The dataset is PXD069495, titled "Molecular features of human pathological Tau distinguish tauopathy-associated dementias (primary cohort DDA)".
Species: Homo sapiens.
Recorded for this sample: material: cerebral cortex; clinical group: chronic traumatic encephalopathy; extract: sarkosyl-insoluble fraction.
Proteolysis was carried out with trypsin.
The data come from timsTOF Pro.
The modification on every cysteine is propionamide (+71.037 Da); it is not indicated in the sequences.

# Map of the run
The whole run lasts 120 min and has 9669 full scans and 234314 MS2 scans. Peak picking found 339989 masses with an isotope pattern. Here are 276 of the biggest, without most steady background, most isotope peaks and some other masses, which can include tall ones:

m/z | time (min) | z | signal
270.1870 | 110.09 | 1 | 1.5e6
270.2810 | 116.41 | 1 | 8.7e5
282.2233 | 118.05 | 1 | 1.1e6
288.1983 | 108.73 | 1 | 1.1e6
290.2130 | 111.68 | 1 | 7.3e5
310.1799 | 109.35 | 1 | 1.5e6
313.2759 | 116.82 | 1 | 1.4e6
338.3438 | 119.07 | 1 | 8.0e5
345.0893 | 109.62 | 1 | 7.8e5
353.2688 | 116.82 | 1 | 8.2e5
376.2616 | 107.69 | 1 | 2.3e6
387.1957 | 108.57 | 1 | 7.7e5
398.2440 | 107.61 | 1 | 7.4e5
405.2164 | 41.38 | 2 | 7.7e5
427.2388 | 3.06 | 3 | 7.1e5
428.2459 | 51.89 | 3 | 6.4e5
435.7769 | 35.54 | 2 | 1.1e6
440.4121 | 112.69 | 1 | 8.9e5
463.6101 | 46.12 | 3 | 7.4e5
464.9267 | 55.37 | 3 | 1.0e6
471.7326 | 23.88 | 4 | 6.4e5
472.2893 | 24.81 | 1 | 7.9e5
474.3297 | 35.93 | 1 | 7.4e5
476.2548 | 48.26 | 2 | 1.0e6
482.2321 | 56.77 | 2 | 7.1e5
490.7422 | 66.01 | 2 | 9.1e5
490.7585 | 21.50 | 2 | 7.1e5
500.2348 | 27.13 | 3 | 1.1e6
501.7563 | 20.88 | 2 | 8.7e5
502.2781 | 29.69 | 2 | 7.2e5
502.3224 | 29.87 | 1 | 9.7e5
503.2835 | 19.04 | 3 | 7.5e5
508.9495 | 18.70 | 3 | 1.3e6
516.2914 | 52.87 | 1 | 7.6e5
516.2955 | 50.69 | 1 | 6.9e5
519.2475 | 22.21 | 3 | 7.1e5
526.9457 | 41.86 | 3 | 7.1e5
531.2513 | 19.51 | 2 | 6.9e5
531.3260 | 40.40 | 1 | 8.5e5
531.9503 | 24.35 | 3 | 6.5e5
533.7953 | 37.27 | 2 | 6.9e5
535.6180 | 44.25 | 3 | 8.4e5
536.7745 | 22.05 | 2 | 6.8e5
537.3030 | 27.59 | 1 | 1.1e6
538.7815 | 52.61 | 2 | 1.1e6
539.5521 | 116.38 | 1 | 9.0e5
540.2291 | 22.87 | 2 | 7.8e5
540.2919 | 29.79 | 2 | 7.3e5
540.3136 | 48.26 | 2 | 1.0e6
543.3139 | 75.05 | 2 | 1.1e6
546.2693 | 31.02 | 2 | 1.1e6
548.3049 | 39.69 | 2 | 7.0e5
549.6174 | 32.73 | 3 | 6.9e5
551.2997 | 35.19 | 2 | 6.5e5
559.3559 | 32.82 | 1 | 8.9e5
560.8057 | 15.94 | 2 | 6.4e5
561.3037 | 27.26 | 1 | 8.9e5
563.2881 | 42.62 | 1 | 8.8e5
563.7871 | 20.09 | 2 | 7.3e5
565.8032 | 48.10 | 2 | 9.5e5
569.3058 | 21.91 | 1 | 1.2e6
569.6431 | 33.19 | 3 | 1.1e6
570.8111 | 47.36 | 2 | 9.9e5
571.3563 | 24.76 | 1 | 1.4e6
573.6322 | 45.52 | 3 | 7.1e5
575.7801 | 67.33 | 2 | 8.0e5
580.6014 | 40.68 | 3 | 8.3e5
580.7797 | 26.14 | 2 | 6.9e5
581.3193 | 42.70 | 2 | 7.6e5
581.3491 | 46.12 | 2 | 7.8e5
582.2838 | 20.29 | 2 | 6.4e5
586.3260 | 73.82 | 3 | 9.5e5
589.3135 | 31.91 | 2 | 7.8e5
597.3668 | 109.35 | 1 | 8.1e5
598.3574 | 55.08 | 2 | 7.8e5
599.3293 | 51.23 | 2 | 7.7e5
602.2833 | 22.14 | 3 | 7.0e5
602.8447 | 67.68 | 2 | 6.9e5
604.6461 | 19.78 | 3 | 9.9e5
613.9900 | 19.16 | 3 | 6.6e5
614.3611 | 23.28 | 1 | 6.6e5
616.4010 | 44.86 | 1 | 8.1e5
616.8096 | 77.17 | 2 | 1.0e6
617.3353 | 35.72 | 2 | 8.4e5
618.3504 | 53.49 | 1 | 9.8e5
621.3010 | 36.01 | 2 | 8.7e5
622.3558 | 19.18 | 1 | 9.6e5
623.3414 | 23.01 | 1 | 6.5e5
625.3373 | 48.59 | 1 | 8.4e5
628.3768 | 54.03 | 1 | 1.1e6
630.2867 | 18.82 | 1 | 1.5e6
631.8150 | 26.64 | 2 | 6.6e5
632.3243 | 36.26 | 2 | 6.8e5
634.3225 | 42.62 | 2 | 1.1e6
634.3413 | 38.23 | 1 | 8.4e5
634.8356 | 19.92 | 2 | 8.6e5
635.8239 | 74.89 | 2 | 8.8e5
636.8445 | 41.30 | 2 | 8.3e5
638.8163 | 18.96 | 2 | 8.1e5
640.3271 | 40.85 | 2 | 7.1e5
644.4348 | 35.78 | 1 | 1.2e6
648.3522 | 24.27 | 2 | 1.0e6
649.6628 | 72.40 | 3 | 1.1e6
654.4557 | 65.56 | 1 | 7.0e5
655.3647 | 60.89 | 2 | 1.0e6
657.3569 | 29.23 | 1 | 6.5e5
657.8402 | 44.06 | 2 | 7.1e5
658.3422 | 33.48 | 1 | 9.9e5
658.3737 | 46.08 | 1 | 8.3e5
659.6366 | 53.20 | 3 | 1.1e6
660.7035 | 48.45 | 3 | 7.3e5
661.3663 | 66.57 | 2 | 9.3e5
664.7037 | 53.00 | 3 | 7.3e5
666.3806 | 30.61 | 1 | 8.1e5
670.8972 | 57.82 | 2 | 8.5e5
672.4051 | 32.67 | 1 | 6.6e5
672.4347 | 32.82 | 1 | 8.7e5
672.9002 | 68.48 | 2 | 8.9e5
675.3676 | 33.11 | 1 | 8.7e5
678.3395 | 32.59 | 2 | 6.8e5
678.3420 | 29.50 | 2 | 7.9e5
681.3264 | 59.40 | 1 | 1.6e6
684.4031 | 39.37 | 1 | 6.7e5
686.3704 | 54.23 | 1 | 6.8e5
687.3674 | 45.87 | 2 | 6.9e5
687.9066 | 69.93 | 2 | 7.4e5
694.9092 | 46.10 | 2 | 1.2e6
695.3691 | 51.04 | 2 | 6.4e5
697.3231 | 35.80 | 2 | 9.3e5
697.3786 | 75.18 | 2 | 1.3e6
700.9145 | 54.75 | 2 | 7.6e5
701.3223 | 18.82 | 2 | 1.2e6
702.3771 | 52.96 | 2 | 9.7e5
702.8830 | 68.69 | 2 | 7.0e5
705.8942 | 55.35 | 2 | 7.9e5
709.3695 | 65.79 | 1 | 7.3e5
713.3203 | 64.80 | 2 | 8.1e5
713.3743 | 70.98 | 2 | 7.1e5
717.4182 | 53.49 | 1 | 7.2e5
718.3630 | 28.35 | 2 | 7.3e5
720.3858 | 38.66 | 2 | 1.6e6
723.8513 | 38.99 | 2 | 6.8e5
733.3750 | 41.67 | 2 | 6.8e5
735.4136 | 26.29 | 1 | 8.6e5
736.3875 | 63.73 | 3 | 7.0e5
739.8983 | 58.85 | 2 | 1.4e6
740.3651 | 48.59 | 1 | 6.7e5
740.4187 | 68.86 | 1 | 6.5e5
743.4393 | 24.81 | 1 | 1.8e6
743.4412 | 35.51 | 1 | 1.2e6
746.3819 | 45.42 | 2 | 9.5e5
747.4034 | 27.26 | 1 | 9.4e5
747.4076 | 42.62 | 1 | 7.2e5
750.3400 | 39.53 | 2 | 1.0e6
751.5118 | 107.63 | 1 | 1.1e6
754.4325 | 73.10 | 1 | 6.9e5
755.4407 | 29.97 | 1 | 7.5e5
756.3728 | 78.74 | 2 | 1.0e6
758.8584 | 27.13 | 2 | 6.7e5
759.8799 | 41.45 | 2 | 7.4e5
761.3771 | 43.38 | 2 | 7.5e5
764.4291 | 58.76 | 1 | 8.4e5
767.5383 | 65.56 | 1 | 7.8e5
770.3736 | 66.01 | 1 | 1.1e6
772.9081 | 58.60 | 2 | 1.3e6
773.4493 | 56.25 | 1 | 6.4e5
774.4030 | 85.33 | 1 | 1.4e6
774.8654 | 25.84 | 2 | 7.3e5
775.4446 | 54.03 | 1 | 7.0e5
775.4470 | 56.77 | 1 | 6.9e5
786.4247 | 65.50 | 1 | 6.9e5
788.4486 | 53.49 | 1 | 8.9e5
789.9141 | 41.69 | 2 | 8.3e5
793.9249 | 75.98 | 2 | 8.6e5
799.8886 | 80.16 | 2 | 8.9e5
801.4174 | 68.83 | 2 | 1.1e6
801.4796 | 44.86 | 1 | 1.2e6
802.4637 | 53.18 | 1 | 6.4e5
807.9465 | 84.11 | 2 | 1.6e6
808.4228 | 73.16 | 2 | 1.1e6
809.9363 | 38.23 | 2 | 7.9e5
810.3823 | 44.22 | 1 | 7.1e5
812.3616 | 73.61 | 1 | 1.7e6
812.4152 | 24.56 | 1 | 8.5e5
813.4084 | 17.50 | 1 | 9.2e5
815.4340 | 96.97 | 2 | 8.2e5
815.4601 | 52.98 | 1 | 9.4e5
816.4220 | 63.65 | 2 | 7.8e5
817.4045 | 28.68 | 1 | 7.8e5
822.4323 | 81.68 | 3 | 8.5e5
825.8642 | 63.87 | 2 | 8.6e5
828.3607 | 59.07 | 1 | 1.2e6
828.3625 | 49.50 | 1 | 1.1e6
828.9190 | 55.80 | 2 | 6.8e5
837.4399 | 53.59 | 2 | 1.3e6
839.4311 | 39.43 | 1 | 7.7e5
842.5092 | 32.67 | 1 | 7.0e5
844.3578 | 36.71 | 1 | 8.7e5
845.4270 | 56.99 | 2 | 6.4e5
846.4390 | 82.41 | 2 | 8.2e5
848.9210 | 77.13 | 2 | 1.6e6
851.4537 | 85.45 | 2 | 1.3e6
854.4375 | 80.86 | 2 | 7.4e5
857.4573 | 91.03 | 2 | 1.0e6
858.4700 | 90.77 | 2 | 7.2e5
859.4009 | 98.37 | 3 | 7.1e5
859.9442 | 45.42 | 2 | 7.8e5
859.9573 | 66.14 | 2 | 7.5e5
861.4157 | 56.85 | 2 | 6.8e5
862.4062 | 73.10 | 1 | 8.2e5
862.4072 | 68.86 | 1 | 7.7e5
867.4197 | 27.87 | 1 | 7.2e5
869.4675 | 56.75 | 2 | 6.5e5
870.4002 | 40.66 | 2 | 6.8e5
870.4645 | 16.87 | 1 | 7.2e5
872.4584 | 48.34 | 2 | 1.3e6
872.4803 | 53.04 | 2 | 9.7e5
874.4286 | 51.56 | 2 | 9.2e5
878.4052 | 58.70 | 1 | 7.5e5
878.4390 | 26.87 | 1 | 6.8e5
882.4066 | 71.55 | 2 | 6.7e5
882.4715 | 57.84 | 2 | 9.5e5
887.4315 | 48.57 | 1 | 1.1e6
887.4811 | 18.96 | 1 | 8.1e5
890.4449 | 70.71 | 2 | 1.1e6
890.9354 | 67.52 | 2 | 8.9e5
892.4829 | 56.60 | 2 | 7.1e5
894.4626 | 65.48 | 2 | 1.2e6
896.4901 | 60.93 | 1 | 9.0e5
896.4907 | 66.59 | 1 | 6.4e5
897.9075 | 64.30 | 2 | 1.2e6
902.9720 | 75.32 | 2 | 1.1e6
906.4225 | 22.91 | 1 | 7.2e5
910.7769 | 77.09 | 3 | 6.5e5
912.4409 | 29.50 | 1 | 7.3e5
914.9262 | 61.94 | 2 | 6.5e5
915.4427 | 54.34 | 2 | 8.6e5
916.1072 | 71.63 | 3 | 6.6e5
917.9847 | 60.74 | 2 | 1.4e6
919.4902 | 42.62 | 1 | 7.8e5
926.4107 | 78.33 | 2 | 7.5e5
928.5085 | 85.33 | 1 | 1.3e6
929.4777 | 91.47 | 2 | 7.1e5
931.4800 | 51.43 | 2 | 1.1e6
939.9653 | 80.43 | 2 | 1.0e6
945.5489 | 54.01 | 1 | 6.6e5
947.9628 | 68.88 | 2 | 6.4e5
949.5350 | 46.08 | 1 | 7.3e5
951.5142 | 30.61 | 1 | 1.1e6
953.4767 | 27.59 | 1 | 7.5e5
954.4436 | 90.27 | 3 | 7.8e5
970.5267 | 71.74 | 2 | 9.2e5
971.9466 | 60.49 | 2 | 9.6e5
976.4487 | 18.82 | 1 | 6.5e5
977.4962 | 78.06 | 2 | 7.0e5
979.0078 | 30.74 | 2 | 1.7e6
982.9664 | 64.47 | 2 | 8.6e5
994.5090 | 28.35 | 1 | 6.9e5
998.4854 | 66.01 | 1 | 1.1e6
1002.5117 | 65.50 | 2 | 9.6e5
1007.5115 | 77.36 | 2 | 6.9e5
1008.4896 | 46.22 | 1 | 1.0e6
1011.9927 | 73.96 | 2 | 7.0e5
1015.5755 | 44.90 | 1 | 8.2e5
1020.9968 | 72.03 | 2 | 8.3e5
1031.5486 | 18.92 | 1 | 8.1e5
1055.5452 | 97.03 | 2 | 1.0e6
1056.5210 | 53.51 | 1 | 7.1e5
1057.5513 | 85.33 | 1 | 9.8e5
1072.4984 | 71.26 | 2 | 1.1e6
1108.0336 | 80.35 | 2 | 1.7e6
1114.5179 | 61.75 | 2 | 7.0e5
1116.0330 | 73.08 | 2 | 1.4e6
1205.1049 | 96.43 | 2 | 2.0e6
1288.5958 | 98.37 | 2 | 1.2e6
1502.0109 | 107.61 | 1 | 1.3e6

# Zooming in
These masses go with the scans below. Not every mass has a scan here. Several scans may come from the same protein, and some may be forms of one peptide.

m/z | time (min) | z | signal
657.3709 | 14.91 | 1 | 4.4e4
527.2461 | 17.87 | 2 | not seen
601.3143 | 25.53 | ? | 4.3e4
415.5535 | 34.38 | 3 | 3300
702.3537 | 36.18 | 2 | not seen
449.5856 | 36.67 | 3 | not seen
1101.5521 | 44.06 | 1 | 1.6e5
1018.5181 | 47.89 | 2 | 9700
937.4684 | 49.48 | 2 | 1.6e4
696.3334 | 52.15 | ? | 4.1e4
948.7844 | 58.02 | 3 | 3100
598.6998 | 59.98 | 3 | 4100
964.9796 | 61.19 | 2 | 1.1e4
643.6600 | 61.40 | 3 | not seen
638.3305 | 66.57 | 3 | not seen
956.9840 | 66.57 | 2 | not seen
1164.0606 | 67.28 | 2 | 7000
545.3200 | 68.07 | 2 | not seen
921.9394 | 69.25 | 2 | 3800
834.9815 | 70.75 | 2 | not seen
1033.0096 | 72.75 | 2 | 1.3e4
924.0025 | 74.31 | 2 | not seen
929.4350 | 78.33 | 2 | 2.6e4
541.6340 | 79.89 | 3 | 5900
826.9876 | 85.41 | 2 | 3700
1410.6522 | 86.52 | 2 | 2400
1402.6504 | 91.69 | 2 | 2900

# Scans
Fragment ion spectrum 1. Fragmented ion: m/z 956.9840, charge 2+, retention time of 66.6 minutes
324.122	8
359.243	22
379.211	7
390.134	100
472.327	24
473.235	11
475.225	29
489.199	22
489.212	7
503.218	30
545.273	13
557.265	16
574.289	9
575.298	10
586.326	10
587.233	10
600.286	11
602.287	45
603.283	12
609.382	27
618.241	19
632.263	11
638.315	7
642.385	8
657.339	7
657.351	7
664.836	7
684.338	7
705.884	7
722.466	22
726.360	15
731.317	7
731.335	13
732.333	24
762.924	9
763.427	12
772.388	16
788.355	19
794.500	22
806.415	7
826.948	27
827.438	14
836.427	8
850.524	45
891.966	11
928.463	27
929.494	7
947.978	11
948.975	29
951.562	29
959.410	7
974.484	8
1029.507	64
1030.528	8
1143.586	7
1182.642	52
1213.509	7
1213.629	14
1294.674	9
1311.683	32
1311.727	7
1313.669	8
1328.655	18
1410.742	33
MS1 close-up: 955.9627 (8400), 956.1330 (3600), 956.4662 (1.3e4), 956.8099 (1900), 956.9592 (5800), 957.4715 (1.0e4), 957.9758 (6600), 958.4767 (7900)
Candidate: MEEIVEGCTGALHILAR (confidence 99%)
From: Catenin beta-1 (CTNNB1, P35222) (or a close relative)
Labelled peaks: y3 = 359.243 | y4 = 472.327 | y5 = 609.382 | y6 = 722.466 | y8 = 850.524 | y9 = 951.562 | y11 = 1182.642 | y12 = 1311.683 | y13 = 1410.742 | y13(2+) = 705.884 | y15(2+) = 826.948 | b3 = 390.134 | b4 = 503.218 | b5 = 602.287 | b6 = 731.335 | b7 = 788.355 | y12-NH3 = 1294.674 | a4 = 475.225 | a5 = 574.289 | parent-H2O(2+) = 947.978 | int. GALH = 379.211

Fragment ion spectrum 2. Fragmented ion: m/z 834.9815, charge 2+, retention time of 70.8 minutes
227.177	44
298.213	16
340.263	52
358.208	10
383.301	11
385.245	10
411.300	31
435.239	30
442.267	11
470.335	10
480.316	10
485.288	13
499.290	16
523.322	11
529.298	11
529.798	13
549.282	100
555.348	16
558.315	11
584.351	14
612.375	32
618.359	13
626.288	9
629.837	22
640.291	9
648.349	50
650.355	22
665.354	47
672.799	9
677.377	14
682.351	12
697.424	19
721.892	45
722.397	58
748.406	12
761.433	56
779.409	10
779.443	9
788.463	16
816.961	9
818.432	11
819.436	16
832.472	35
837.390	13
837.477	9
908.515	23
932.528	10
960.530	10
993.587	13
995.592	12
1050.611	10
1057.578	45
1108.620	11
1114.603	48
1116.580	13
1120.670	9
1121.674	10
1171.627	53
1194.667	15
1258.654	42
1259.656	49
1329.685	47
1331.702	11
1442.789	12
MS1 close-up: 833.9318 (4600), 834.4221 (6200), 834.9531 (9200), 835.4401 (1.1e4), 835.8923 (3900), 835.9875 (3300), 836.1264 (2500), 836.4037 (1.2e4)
Candidate: IILASGGPQALVNIM(ox)R (confidence 99%)
From: Catenin beta-1 (CTNNB1, P35222)
Labelled peaks: y3 = 435.239 | y4 = 549.282 | y5 = 648.349 | y6 = 761.433 | y7 = 832.472 | y8 = 960.530 | y9 = 1057.578 | y9(2+) = 529.298 | y10 = 1114.603 | y11 = 1171.627 | y12 = 1258.654 | y12(2+) = 629.837 | y13 = 1329.685 | y13(2+) = 665.354 | y14 = 1442.789 | y14(2+) = 721.892 | b2 = 227.177 | b3 = 340.263 | b4 = 411.300 | b6 = 555.348 | b7 = 612.375 | b9 = 837.477 | b10 = 908.515 | b12 = 1120.670 | y5-CH4SO = 584.351 | y9-CH4SO = 993.587 | y10-CH4SO = 1050.611 | y12-CH4SO = 1194.667 | b5-H2O = 480.316 | a4 = 383.301 | int. ILA = 298.213 | int. ILAS = 385.245 | y9(2+) iso1 = 529.798 | y14(2+) iso1 = 722.397 | b12 iso1 = 1121.674 | y12 iso1 = 1259.656

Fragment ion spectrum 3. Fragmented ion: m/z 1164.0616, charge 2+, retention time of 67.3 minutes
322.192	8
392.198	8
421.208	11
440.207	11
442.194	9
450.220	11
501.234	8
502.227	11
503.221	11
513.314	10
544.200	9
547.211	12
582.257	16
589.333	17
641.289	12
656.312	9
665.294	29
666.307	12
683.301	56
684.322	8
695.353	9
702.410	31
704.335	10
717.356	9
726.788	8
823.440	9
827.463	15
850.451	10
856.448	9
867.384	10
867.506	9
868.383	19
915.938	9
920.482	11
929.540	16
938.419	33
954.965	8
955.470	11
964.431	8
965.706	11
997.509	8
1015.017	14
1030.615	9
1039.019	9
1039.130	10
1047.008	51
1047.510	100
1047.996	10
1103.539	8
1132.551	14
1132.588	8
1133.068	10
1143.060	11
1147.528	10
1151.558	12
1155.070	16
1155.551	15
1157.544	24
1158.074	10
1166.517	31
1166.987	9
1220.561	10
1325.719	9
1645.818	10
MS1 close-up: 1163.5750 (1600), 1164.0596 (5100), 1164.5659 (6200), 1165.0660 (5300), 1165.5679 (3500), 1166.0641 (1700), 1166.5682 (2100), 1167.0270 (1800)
Candidate: YAPSYTPSAPM(ox)DTNLLSNIQK (confidence 90%)
From: Vacuolar protein sorting-associated protein 51 homolog (VPS51, Q9UID3)
Labelled peaks: y5 = 589.333 | y6 = 702.410 | y8 = 929.540 | y12(2+) = 695.353 | y17(2+) = 954.965 | y19(2+) = 1047.008 | b5 = 582.257 | b6 = 683.301 | b8 = 867.384 | b9 = 938.419 | y19-CH4SO(2+) = 1015.017 | b6-H2O = 665.294 | parent-NH3(2+) = 1155.551 | y17(2+) iso1 = 955.470 | y19(2+) iso1 = 1047.510

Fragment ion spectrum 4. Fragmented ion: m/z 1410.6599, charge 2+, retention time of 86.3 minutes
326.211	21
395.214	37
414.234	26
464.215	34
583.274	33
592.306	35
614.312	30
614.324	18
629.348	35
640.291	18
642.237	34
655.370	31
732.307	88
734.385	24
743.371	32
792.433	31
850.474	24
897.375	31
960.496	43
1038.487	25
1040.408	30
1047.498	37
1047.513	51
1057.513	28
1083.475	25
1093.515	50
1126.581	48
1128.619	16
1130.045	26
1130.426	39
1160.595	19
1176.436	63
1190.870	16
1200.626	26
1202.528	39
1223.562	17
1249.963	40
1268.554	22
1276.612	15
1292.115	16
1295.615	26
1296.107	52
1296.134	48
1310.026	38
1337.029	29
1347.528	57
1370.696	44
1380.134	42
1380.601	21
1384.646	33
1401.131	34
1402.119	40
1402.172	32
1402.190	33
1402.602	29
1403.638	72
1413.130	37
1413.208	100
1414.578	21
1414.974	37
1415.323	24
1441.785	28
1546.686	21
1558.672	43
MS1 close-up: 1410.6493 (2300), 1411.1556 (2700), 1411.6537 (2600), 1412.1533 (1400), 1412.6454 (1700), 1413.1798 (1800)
Candidate: TEPM(ox)AWNETADLGLDIGAQGEPLGYR (confidence 60%)
From: Catenin beta-1 (CTNNB1, P35222), if the peptide is right
Labelled peaks: y6 = 734.385 | y10 = 1047.513 | y11 = 1160.595 | y24(2+) = 1295.615 | b6 = 732.307 | y13-H2O = 1370.696 | b10-CH4SO = 1083.475 | b10-NH3 = 1130.426 | b13-H2O = 1414.578 | parent-NH3(2+) = 1402.172 | y24(2+) iso1 = 1296.107

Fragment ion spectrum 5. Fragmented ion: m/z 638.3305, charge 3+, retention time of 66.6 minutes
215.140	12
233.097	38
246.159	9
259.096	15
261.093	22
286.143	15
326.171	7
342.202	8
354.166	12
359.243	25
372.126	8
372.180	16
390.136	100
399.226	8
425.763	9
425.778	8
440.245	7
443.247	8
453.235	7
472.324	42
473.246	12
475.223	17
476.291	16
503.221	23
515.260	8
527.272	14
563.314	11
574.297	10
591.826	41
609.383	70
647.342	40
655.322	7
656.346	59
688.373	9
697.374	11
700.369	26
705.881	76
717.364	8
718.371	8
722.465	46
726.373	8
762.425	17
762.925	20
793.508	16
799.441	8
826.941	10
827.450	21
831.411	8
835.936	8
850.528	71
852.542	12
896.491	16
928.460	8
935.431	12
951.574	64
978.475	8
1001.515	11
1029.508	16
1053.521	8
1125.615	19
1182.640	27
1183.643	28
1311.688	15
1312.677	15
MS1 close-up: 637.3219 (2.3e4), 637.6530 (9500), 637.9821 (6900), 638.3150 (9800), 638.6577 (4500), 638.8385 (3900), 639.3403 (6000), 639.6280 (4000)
The same neutral mass as scan 1, in a different charge state and at about the same time. Recurring here: scan 1's y5, y6, y8, y9, y11, y12, y13(2+) and y15(2+).
Candidate: MEEIVEGCTGALHILAR (confidence 99%)
From: Catenin beta-1 (CTNNB1, P35222) (or a close relative)
Labelled peaks: y2 = 246.159 | y3 = 359.243 | y4 = 472.324 | y5 = 609.383 | y6 = 722.465 | y7 = 793.508 | y8 = 850.528 | y8(2+) = 425.763 | y9 = 951.574 | y9(2+) = 476.291 | y10 = 1125.615 | y10(2+) = 563.314 | y11 = 1182.640 | y11(2+) = 591.826 | y12 = 1311.688 | y12(2+) = 656.346 | y13(2+) = 705.881 | y14(2+) = 762.425 | y15(2+) = 826.941 | b2 = 261.093 | b3 = 390.136 | b4 = 503.221 | y12-H2O(2+) = 647.342 | y13-NH3(2+) = 697.374 | b3-H2O = 372.126 | a2 = 233.097 | a4 = 475.223 | int. VEG = 286.143 | int. EIV = 342.202 | int. EEI-H2O = 354.166 | int. EEI = 372.180 | int. IVEG = 399.226 | y14(2+) iso1 = 762.925 | y11 iso1 = 1183.643

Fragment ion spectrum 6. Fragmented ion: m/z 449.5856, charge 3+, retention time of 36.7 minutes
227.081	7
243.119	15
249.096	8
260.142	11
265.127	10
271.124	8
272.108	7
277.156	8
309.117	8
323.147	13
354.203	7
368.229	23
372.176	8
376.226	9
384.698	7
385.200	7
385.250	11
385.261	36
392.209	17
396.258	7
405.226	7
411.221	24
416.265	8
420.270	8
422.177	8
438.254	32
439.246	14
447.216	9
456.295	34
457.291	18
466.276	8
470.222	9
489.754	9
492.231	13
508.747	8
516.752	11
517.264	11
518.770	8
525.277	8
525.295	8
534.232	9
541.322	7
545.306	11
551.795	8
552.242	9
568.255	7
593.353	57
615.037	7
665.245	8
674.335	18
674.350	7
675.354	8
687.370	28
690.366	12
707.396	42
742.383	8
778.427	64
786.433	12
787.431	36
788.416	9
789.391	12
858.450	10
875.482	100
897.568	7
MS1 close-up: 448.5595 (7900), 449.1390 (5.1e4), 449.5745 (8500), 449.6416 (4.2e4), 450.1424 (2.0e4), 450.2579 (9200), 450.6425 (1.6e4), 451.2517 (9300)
Candidate: LALCPANHAPLR (confidence 99%)
From: Catenin beta-1 (CTNNB1, P35222)
Labelled peaks: y3 = 385.261 | y4 = 456.295 | y5 = 593.353 | y6 = 707.396 | y6(2+) = 354.203 | y7 = 778.427 | y8 = 875.482 | y8(2+) = 438.254 | y9(2+) = 525.277 | y3-NH3 = 368.229 | y6-NH3 = 690.366 | y8-NH3 = 858.450 | y9-NH3(2+) = 516.752 | int. CP = 272.108 | int. ANH = 323.147

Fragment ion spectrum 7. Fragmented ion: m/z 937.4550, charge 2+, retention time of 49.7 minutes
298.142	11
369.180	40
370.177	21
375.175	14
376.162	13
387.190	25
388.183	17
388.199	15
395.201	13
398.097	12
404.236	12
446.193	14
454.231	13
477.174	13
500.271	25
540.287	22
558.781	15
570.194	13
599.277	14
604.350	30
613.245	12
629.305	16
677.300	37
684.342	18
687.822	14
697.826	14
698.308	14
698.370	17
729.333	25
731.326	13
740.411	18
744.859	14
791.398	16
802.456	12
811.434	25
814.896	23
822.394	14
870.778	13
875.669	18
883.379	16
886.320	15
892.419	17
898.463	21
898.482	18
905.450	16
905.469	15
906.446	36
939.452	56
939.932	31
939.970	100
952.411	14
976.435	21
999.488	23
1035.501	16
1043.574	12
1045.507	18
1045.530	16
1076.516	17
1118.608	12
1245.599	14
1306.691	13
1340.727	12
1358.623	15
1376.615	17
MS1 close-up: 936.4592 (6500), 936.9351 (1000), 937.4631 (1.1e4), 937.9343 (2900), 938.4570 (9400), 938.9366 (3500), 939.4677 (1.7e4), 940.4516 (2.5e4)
Candidate: DISAIEEAM(ox)SASLQQHK (confidence 99%)
From: Exocyst complex component 4 (EXOC4, Q96A65)
Labelled peaks: y4 = 540.287 | y6 = 740.411 | y7 = 811.434 | y8 = 898.482 | y9 = 1045.507 | y10(2+) = 558.781 | y11 = 1245.599 | y12(2+) = 687.822 | b4 = 387.190 | b5 = 500.271 | b6 = 629.305 | b9 = 976.435 | y3-NH3 = 395.201 | y15-NH3(2+) = 814.896 | b3-H2O = 298.142 | b4-H2O = 369.180 | parent-CH4SO(2+) = 905.450

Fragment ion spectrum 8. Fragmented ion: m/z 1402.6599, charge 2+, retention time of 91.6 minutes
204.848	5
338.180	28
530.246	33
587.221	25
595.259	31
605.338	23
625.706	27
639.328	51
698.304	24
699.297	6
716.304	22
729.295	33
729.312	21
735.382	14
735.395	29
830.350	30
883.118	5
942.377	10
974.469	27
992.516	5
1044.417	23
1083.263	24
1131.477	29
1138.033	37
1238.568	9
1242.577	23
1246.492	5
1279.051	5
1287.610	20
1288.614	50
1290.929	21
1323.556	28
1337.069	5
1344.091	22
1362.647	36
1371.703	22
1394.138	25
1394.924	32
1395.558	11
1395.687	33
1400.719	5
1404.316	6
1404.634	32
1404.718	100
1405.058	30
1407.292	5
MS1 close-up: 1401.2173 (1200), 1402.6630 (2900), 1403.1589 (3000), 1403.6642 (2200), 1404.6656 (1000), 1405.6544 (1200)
Candidate: TEPMAWNETADLGLDIGAQGEPLGYR (confidence 90%)
From: Catenin beta-1 (CTNNB1, P35222)
Labelled peaks: y2 = 338.180 | y5 = 605.338 | y21(2+) = 1138.033 | y24(2+) = 1287.610 | b6 = 716.304 | b7 = 830.350 | b10 = 1131.477 | b11 = 1246.492 | y13-NH3 = 1371.703 | b6-H2O = 698.304 | b8-NH3 = 942.377 | parent-NH3(2+) = 1394.138 | int. PMAWNE = 729.295

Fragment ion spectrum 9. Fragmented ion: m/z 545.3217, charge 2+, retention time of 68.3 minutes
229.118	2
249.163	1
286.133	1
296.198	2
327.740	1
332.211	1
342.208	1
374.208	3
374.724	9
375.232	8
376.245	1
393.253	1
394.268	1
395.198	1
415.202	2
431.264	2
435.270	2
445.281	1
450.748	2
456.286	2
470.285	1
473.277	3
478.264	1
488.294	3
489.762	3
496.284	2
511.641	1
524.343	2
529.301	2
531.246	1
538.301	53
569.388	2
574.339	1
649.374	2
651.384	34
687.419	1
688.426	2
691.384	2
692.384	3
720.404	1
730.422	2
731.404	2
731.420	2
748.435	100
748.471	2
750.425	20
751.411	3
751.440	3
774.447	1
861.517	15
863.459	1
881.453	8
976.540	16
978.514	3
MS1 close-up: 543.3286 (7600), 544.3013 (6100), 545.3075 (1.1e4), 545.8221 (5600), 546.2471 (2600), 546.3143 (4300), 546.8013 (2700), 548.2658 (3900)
Candidate: LDLPIYVTR (confidence 99%)
From: Coatomer subunit alpha (COPA, P53621)
Labelled peaks: y3 = 375.232 | y4 = 538.301 | y5 = 651.384 | y6 = 748.435 | y6(2+) = 374.724 | y7 = 861.517 | y7(2+) = 431.264 | y8 = 976.540 | b2 = 229.118 | b3 = 342.208 | y6-H2O = 730.422 | y6-NH3 = 731.404 | int. PIY = 374.208 | int. PIYV = 473.277

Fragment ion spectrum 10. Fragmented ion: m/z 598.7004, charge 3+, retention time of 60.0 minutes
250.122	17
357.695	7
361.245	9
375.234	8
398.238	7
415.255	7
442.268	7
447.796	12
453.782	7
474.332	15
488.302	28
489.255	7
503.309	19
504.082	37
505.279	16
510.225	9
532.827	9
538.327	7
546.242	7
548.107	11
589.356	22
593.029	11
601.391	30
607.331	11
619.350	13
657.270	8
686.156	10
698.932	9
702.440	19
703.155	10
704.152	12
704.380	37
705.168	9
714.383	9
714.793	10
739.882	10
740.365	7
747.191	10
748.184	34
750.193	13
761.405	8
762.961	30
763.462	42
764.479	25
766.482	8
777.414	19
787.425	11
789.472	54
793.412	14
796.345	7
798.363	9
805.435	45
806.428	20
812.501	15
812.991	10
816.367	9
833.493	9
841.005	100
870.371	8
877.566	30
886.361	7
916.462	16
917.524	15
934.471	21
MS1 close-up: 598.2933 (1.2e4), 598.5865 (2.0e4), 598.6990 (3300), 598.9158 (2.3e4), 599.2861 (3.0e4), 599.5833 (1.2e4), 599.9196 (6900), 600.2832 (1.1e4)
Candidate: LGVQRPLLQSTIIVEK (confidence 99%)
From: Exocyst complex component 4 (EXOC4, Q96A65)
Labelled peaks: y4 = 488.302 | y5 = 601.391 | y6 = 702.440 | y7 = 789.472 | y8 = 917.524 | y12(2+) = 698.932 | y13(2+) = 762.961 | y14(2+) = 812.501 | y15(2+) = 841.005 | b4 = 398.238 | b7 = 764.479 | b8 = 877.566 | b9(2+) = 503.309 | parent-NH3(3+) = 593.029 | int. STII = 415.255 | int. LLQS = 442.268 | y13(2+) iso1 = 763.462

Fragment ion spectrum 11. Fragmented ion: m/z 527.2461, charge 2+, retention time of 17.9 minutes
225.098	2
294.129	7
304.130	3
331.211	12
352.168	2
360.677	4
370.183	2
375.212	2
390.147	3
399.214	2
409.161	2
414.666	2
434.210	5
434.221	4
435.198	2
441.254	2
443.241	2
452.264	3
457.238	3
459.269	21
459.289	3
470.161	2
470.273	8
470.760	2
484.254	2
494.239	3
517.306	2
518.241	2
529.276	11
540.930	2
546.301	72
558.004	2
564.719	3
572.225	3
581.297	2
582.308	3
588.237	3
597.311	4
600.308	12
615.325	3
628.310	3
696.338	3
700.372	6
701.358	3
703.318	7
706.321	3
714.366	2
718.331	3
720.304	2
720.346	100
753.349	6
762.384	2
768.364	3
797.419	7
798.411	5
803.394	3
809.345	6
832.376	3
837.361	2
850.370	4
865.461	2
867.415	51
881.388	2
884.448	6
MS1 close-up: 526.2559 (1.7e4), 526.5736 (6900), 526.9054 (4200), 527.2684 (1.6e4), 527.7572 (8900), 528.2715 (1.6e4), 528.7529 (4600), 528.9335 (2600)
Candidate: GEFCSQGVR (confidence 99%)
From: Vacuolar protein sorting-associated protein 51 homolog (VPS51, Q9UID3)
Labelled peaks: y3 = 331.211 | y4 = 459.269 | y5 = 546.301 | y6 = 720.346 | y6(2+) = 360.677 | y7 = 867.415 | y7(2+) = 434.210 | y4-H2O = 441.254 | y5-NH3 = 529.276 | y6-NH3 = 703.318 | y6-NH3(2+) = 352.168 | parent-H2O(2+) = 518.241 | int. CSQ = 390.147

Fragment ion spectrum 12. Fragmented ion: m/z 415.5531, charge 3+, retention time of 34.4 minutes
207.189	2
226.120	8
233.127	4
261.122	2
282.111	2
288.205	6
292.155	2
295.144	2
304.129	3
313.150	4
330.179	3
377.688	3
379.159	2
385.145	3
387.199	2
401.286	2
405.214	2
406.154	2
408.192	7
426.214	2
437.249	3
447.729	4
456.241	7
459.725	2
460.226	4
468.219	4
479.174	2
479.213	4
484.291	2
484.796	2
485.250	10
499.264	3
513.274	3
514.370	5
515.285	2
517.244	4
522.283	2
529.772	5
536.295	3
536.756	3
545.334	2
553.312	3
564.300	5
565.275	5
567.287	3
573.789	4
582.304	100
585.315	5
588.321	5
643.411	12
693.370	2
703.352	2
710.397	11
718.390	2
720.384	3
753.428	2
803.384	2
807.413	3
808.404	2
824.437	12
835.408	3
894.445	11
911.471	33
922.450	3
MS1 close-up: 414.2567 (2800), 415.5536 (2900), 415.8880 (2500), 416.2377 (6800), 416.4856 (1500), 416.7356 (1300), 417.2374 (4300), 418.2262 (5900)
Candidate: VSFSNKPYFR (confidence 99%)
From: Vacuolar protein sorting-associated protein 51 homolog (VPS51, Q9UID3)
Labelled peaks: y3 = 485.250 | y4 = 582.304 | y5 = 710.397 | y6 = 824.437 | y7 = 911.471 | y7(2+) = 456.241 | y8(2+) = 529.772 | y3-NH3 = 468.219 | y4-NH3 = 565.275 | y5-NH3 = 693.370 | y6-NH3 = 807.413 | y7-NH3 = 894.445 | y7-NH3(2+) = 447.729 | b5-H2O = 517.244 | int. PY-CO = 233.127 | int. PY = 261.122 | int. SNK = 330.179 | int. PYF = 408.192

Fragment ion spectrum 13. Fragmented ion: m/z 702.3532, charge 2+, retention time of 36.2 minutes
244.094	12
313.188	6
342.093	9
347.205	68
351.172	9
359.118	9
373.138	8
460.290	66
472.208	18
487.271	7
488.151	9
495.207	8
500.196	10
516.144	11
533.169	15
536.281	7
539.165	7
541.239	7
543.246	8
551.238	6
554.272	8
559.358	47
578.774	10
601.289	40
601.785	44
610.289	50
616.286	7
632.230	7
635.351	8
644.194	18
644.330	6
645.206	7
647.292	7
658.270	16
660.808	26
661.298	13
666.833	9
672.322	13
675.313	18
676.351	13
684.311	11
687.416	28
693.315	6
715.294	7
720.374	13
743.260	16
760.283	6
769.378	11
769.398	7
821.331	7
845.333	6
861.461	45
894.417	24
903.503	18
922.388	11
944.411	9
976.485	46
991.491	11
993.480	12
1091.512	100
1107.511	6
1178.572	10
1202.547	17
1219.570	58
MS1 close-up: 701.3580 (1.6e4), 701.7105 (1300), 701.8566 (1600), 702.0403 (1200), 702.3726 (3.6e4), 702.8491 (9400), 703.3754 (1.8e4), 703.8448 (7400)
Candidate: AIQDDCQVITAR (confidence 99%)
From: Vacuolar protein sorting-associated protein 51 homolog (VPS51, Q9UID3)
Labelled peaks: y3 = 347.205 | y4 = 460.290 | y5 = 559.358 | y6 = 687.416 | y7 = 861.461 | y8 = 976.485 | y9 = 1091.512 | y10 = 1219.570 | y10(2+) = 610.289 | y11(2+) = 666.833 | b3 = 313.188 | b5 = 543.246 | b7 = 845.333 | b8 = 944.411 | y10-NH3 = 1202.547 | y10-H2O(2+) = 601.289 | y10-NH3(2+) = 601.785 | int. QD = 244.094 | int. QDD = 359.118 | int. QDDC = 533.169

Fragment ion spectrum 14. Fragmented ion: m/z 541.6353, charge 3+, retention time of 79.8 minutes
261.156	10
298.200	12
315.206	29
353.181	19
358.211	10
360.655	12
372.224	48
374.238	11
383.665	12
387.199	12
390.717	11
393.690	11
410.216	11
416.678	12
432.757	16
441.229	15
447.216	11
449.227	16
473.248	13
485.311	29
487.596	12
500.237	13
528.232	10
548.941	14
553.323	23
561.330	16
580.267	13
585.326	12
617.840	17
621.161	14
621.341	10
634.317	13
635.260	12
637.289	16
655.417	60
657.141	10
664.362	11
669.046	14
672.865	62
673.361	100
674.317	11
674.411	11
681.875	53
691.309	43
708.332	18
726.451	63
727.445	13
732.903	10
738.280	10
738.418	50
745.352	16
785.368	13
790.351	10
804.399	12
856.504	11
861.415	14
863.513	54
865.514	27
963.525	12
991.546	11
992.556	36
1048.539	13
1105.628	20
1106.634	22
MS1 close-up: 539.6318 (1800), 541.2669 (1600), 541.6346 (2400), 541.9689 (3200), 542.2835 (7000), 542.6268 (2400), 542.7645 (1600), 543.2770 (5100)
Candidate: FIQEIEHALGLGPAK (confidence 99%)
From: Exocyst complex component 4 (EXOC4, Q96A65)
Labelled peaks: y3 = 315.206 | y4 = 372.224 | y5 = 485.311 | y7 = 655.417 | y8 = 726.451 | y9 = 863.513 | y10 = 992.556 | y11 = 1105.628 | y11(2+) = 553.323 | y12(2+) = 617.840 | y13(2+) = 681.875 | y14(2+) = 738.418 | b2 = 261.156 | b7(2+) = 449.227 | y13-H2O(2+) = 672.865 | y13-NH3(2+) = 673.361 | int. QEIE = 500.237 | y11 iso1 = 1106.634

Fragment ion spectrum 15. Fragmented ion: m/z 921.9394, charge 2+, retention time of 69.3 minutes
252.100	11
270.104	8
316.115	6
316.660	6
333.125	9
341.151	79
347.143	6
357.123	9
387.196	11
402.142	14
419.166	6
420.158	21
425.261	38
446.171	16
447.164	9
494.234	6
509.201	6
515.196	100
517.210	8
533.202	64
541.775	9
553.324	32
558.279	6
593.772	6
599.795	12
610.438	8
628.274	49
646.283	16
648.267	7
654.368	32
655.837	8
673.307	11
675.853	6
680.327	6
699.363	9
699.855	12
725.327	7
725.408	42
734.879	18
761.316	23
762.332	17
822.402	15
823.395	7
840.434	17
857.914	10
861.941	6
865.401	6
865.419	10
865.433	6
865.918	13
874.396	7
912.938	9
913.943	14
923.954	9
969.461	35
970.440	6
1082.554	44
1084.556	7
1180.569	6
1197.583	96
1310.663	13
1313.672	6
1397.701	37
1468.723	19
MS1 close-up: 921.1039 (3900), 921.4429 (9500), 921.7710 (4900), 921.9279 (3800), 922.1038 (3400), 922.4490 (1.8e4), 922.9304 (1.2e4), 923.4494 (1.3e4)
Candidate: (ac)-ASCASIDIEDATQHLR (confidence 99%)
From: Enhancer of mRNA-decapping protein 4 (EDC4, Q6P2E9)
Labelled peaks: y3 = 425.261 | y4 = 553.324 | y5 = 654.368 | y6 = 725.408 | y7 = 840.434 | y8 = 969.461 | y9 = 1082.554 | y9(2+) = 541.775 | y10 = 1197.583 | y11 = 1310.663 | y11(2+) = 655.837 | y12 = 1397.701 | y12(2+) = 699.363 | y13 = 1468.723 | y13(2+) = 734.879 | y15(2+) = 865.419 | b4 = 446.171 | b5 = 533.202 | b6 = 646.283 | b7 = 761.316 | b8 = 874.396 | y7-NH3 = 823.395 | y10-NH3 = 1180.569 | b3-H2O = 357.123 | b5-H2O = 515.196 | b6-H2O = 628.274 | a3 = 347.143 | parent-H2O(2+) = 912.938 | int. EDA = 316.115 | int. SCA = 333.125 | y15(2+) iso1 = 865.918

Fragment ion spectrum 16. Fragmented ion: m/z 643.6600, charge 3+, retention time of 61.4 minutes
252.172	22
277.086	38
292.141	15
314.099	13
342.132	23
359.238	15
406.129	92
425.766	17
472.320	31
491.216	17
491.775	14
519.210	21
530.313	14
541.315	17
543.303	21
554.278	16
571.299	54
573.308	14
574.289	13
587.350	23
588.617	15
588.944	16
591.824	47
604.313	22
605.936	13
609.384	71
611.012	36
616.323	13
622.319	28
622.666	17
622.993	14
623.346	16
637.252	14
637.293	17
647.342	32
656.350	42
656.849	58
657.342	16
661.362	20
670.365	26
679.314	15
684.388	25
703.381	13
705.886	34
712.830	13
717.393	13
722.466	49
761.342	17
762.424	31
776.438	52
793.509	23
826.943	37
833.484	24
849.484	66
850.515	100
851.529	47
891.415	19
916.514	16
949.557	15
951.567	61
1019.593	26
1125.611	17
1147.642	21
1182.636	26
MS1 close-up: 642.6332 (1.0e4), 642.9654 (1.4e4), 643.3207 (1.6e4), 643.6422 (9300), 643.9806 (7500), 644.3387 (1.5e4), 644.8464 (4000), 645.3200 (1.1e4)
Compared with scan 5, this peptide measures about 15.99 Da heavier. Shared peaks include scan 5's y9, y10, y11, y11(2+), y12(2+), y13(2+), y14(2+) and y15(2+). Shifted by that mass: scan 5's b2 to 277.086, b3 to 406.129, b4 to 519.210.
Candidate: M(ox)EEIVEGCTGALHILAR (confidence 99%)
From: Catenin beta-1 (CTNNB1, P35222) (or a close relative)
Labelled peaks: y3 = 359.238 | y4 = 472.320 | y5 = 609.384 | y6 = 722.466 | y7 = 793.509 | y8 = 850.515 | y8(2+) = 425.766 | y9 = 951.567 | y10 = 1125.611 | y11 = 1182.636 | y11(2+) = 591.824 | y12(2+) = 656.350 | y13(2+) = 705.886 | y14(2+) = 762.424 | y15(2+) = 826.943 | b2 = 277.086 | b3 = 406.129 | b4 = 519.210 | y8-NH3 = 833.484 | y12-H2O(2+) = 647.342 | b3-CH4SO = 342.132 | b5-CH4SO = 554.278 | a4 = 491.216 | y12(2+) iso1 = 656.849

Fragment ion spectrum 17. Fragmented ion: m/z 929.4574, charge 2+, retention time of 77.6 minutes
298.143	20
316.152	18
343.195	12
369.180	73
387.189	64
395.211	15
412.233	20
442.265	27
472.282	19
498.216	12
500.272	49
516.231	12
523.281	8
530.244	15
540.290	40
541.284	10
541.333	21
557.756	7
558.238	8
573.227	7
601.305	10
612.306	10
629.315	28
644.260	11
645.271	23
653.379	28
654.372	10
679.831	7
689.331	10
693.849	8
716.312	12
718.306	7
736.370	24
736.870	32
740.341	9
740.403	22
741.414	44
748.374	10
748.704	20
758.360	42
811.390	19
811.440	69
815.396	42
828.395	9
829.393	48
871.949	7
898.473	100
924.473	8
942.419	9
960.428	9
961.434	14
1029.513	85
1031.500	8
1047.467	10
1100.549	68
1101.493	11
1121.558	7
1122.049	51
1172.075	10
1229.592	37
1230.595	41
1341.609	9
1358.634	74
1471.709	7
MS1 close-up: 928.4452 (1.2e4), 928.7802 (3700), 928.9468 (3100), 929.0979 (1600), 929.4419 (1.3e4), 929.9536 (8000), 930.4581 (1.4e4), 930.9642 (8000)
Against scan 7, the neutral mass is about 16.00 Da lighter. Shared peaks include scan 7's b4, b5, b6, y4, y6, y7 and y8. Shifted by that mass, divided by the ion's charge: scan 7's b9 to 960.428, y9 to 1029.513, y11 to 1229.592, y12(2+) to 679.831.
Candidate: DISAIEEAMSASLQQHK (confidence 99%)
From: Exocyst complex component 4 (EXOC4, Q96A65)
Labelled peaks: y3 = 412.233 | y4 = 540.290 | y5 = 653.379 | y6 = 740.403 | y7 = 811.440 | y8 = 898.473 | y9 = 1029.513 | y10 = 1100.549 | y11 = 1229.592 | y12 = 1358.634 | y12(2+) = 679.831 | y13 = 1471.709 | y13(2+) = 736.370 | y15(2+) = 815.396 | y16(2+) = 871.949 | b3 = 316.152 | b4 = 387.189 | b5 = 500.272 | b6 = 629.315 | b7 = 758.360 | b8 = 829.393 | b9 = 960.428 | b10 = 1047.467 | y3-NH3 = 395.211 | y12-NH3 = 1341.609 | b3-H2O = 298.143 | b4-H2O = 369.180 | b7-H2O = 740.341 | b8-H2O = 811.390 | b9-H2O = 942.419 | y13(2+) iso1 = 736.870 | y11 iso1 = 1230.595

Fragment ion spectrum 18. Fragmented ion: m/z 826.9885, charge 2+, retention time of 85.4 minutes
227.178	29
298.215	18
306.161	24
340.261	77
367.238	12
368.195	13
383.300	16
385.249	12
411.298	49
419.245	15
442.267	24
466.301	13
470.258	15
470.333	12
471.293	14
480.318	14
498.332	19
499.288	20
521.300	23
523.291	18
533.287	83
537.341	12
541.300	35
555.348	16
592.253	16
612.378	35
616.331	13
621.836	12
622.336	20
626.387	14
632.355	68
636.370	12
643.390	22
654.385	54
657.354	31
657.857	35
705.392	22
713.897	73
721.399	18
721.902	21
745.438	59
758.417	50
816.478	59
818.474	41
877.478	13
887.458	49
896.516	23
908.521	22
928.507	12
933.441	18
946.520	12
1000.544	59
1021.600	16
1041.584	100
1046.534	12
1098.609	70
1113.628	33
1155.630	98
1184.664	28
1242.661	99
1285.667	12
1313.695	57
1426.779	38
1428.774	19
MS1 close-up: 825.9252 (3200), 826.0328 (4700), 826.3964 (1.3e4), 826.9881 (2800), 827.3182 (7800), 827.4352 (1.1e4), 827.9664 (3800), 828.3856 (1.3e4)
Compared with scan 2, the neutral mass is about 15.99 Da lighter. The peaks in common include scan 2's b2, b3, b4, b6, b7 and b10. Shifted by that mass: that scan's y3 to 419.245, y4 to 533.287, y5 to 632.355, y6 to 745.438, y7 to 816.478.
Candidate: IILASGGPQALVNIMR (confidence 99%)
From: Catenin beta-1 (CTNNB1, P35222)
Labelled peaks: y2 = 306.161 | y3 = 419.245 | y4 = 533.287 | y5 = 632.355 | y6 = 745.438 | y7 = 816.478 | y9 = 1041.584 | y9(2+) = 521.300 | y10 = 1098.609 | y11 = 1155.630 | y12 = 1242.661 | y12(2+) = 621.836 | y13 = 1313.695 | y13(2+) = 657.354 | y14 = 1426.779 | y14(2+) = 713.897 | b2 = 227.178 | b3 = 340.261 | b4 = 411.298 | b5 = 498.332 | b6 = 555.348 | b7 = 612.378 | b10 = 908.521 | b11 = 1021.600 | y10-NH3(2+) = 541.300 | y14-NH3(2+) = 705.392 | b5-H2O = 480.318 | b6-H2O = 537.341 | a4 = 383.300 | a5 = 470.333 | parent-NH3(2+) = 818.474 | int. ILA = 298.215 | y13(2+) iso1 = 657.857

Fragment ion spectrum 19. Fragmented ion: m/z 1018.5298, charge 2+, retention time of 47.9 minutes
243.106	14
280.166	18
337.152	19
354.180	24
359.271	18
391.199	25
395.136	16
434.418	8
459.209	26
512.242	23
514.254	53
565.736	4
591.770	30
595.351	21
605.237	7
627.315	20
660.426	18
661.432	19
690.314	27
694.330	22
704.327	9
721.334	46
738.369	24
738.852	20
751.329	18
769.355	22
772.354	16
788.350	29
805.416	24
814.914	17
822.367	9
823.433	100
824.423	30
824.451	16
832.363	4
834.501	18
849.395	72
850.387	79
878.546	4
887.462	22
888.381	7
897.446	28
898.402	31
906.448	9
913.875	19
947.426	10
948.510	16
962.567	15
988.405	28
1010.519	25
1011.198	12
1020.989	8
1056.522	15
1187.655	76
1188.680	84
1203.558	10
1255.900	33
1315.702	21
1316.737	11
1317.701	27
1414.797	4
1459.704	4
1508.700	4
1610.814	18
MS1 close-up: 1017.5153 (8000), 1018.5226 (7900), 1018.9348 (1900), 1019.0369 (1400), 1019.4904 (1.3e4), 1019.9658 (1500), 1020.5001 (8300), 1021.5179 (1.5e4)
Candidate: YVQCGVQPQQSSVTTIVK (confidence 99%)
From: Osmosensitive cation channel TMEM63C (TMEM63C, Q9P1W3)
Labelled peaks: y3 = 359.271 | y6 = 660.426 | y8 = 834.501 | y9 = 962.567 | y11 = 1187.655 | y12 = 1315.702 | y13 = 1414.797 | y15(2+) = 823.433 | y16(2+) = 887.462 | b3 = 391.199 | b6 = 721.334 | b7 = 849.395 | y15-NH3(2+) = 814.914 | b5-NH3 = 605.237 | b7-NH3 = 832.363 | int. QPQ = 354.180 | int. PQQSSV = 627.315

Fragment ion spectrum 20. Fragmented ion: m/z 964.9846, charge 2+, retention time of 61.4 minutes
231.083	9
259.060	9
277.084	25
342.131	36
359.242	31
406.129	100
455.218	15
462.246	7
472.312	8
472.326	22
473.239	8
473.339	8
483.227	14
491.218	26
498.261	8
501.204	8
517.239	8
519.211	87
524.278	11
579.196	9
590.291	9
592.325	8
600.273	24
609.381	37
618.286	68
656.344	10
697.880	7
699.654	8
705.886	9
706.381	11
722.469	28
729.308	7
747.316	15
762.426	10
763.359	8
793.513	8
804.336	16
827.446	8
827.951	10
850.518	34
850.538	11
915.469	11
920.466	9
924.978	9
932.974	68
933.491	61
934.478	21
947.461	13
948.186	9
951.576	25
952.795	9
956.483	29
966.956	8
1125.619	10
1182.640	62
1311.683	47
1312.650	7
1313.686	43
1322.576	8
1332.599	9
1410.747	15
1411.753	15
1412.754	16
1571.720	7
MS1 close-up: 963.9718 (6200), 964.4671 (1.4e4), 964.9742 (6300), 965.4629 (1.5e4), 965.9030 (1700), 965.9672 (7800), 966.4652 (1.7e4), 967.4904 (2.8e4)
Same neutral mass as scan 16, in a different charge state and at about the same time. Recurring here: that scan's y7, y8, y9, y10, y11, y12(2+), y13(2+) and y14(2+).
Candidate: M(ox)EEIVEGCTGALHILAR (confidence 99%)
From: Catenin beta-1 (CTNNB1, P35222) (or a close relative)
Labelled peaks: y3 = 359.242 | y4 = 472.326 | y5 = 609.381 | y6 = 722.469 | y7 = 793.513 | y8 = 850.518 | y9 = 951.576 | y10 = 1125.619 | y11 = 1182.640 | y12 = 1311.683 | y12(2+) = 656.344 | y13 = 1410.747 | y13(2+) = 705.886 | y14(2+) = 762.426 | b2 = 277.084 | b3 = 406.129 | b4 = 519.211 | b5 = 618.286 | b6 = 747.316 | b7 = 804.336 | b3-CH4SO = 342.131 | b4-H2O = 501.204 | b5-H2O = 600.273 | b6-H2O = 729.308 | a4 = 491.218 | parent-NH3(2+) = 956.483 | y13 iso1 = 1411.753 | y13 iso2 = 1412.754

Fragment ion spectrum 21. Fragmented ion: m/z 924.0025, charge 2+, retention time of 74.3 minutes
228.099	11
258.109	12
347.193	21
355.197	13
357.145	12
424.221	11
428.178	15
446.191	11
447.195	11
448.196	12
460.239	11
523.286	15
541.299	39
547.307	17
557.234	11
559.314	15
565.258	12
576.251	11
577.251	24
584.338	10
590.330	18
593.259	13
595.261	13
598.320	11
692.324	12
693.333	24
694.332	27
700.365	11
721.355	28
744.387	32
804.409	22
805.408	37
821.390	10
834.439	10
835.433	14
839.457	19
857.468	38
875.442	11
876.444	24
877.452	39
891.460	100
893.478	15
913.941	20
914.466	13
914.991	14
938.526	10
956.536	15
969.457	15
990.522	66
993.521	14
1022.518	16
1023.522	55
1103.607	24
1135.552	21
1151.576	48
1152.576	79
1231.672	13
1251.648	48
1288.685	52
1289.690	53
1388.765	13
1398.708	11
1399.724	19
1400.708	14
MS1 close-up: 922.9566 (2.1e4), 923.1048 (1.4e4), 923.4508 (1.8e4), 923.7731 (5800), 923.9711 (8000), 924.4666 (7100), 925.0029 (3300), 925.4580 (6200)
Candidate: LTASSVGQIVGLCSAEIK (confidence 99%)
From: Coiled-coil domain-containing protein 93 (CCDC93, Q567U6)
Labelled peaks: y5 = 547.307 | y6 = 721.355 | y7 = 834.439 | y8 = 891.460 | y9 = 990.522 | y10 = 1103.607 | y11 = 1231.672 | y12 = 1288.685 | b5 = 460.239 | b6 = 559.314 | b8 = 744.387 | b9 = 857.468 | b10 = 956.536 | b4-H2O = 355.197 | b6-H2O = 541.299 | b7-H2O = 598.320 | b9-H2O = 839.457 | b10-H2O = 938.526 | parent-H2O(2+) = 914.991 | y12 iso1 = 1289.690

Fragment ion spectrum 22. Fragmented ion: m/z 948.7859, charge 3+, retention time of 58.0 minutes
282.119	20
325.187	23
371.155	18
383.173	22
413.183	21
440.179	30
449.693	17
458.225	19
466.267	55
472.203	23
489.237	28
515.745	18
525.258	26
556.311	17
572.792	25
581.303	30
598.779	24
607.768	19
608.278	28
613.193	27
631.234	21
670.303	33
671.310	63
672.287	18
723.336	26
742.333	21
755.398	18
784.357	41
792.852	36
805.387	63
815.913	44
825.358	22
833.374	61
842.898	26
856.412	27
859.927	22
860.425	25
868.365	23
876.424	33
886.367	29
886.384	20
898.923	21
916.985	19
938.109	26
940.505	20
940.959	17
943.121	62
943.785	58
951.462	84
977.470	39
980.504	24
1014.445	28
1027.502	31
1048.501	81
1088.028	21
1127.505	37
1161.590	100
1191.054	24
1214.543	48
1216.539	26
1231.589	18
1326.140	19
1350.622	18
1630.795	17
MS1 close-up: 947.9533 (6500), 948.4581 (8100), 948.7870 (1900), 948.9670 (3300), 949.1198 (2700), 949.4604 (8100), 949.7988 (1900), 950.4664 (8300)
Candidate: GHSTCLSEGALSPDGTVLATASHDGYVK (confidence 99%)
From: Enhancer of mRNA-decapping protein 4 (EDC4, Q6P2E9)
Labelled peaks: y4 = 466.267 | y5 = 581.303 | y7 = 805.387 | y8 = 876.424 | y9 = 977.470 | y9(2+) = 489.237 | y10 = 1048.501 | y11 = 1161.590 | y16 = 1630.795 | y16(2+) = 815.913 | y22(2+) = 1088.028 | y24(2+) = 1231.589 | b3 = 282.119 | b4 = 383.173 | b6 = 670.303 | b8 = 886.367 | b9(2+) = 472.203 | b10 = 1014.445 | b11 = 1127.505 | b12 = 1214.543 | b12(2+) = 607.768 | b15(2+) = 742.333 | b16(2+) = 792.852 | b18(2+) = 898.923 | y10-H2O(2+) = 515.745 | y11-NH3(2+) = 572.792 | b8-H2O = 868.365 | b12-H2O(2+) = 598.779 | b17-H2O(2+) = 833.374 | parent-NH3(3+) = 943.121 | int. PDGT = 371.155

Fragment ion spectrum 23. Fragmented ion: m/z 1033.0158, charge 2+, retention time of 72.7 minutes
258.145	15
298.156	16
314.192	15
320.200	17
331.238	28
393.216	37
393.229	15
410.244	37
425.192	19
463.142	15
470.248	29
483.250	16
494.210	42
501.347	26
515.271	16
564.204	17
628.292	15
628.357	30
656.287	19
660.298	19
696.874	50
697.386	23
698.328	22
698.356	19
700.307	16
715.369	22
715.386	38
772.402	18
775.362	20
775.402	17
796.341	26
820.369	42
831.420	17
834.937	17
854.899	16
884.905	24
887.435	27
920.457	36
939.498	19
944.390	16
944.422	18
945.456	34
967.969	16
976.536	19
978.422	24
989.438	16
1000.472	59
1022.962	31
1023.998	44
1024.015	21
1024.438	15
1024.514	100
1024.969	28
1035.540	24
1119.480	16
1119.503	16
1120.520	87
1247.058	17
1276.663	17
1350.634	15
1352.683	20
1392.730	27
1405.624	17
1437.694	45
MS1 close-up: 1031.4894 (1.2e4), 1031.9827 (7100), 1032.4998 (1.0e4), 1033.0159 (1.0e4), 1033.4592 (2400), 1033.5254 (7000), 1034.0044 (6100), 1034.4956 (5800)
Candidate: QVICLSGDDSSTCIGILAK (confidence 90%)
From: Enhancer of mRNA-decapping protein 4 (EDC4, Q6P2E9)
Labelled peaks: y3 = 331.238 | y5 = 501.347 | y9 = 976.536 | y13 = 1350.634 | y14 = 1437.694 | b4 = 515.271 | b5 = 628.357 | b6 = 715.386 | b7 = 772.402 | b8 = 887.435 | b6-H2O = 697.386 | b6-NH3 = 698.356 | parent-H2O(2+) = 1024.015 | parent-NH3(2+) = 1024.514 | int. LSG = 258.145

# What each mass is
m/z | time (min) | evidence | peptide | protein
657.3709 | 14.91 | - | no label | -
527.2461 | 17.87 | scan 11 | GEFCSQGVR | VPS51
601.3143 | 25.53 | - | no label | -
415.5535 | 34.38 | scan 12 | VSFSNKPYFR | VPS51
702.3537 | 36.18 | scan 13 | AIQDDCQVITAR | VPS51
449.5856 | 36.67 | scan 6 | LALCPANHAPLR | CTNNB1
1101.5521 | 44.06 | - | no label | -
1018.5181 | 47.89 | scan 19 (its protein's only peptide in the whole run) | YVQCGVQPQQSSVTTIVK | TMEM63C (rests on one peptide)
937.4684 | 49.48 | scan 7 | DISAIEEAM(ox)SASLQQHK | EXOC4
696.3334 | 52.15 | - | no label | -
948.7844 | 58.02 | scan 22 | GHSTCLSEGALSPDGTVLATASHDGYVK | EDC4
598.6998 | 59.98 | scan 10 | LGVQRPLLQSTIIVEK | EXOC4
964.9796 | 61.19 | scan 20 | M(ox)EEIVEGCTGALHILAR | CTNNB1 (or a close relative)
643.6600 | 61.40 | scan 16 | M(ox)EEIVEGCTGALHILAR | CTNNB1 (or a close relative)
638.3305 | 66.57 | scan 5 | MEEIVEGCTGALHILAR | CTNNB1 (or a close relative)
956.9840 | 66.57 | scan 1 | MEEIVEGCTGALHILAR | CTNNB1 (or a close relative)
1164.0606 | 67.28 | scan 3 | YAPSYTPSAPM(ox)DTNLLSNIQK | VPS51
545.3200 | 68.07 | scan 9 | LDLPIYVTR | COPA
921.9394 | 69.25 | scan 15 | (ac)-ASCASIDIEDATQHLR | EDC4
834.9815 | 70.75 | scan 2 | IILASGGPQALVNIM(ox)R | CTNNB1
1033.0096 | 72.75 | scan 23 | QVICLSGDDSSTCIGILAK | EDC4
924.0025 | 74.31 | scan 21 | LTASSVGQIVGLCSAEIK | CCDC93
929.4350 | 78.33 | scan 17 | DISAIEEAMSASLQQHK | EXOC4
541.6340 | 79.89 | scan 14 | FIQEIEHALGLGPAK | EXOC4
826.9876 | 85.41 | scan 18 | IILASGGPQALVNIMR | CTNNB1
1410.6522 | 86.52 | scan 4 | TEPM(ox)AWNETADLGLDIGAQGEPLGYR (uncertain) | CTNNB1, if the peptide is right
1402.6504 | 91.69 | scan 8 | TEPMAWNETADLGLDIGAQGEPLGYR | CTNNB1

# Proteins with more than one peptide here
- Scans 1, 2, 5, 6, 8, 16, 18 and 20: 4 peptides of Catenin beta-1 (CTNNB1, P35222). These scans cover residues 314-329, 517-528, 566-582 and 685-710 of its 781 residues. 1 of the peptides could also come from a close relative. Scan 4 may belong here too.
- Scans 3, 11, 12 and 13: 4 peptides of Vacuolar protein sorting-associated protein 51 homolog (VPS51, Q9UID3). These scans cover residues 221-232, 472-490 and 660-680 of its 782 residues.
- Scans 7, 10, 14 and 17: 3 peptides of Exocyst complex component 4 (EXOC4, Q96A65). These scans cover residues 506-520, 570-585 and 820-836 of its 974 residues.
- Scans 15, 22 and 23: 3 peptides of Enhancer of mRNA-decapping protein 4 (EDC4, Q6P2E9). These scans cover residues 2-17, 78-96 and 295-322 of its 1401 residues.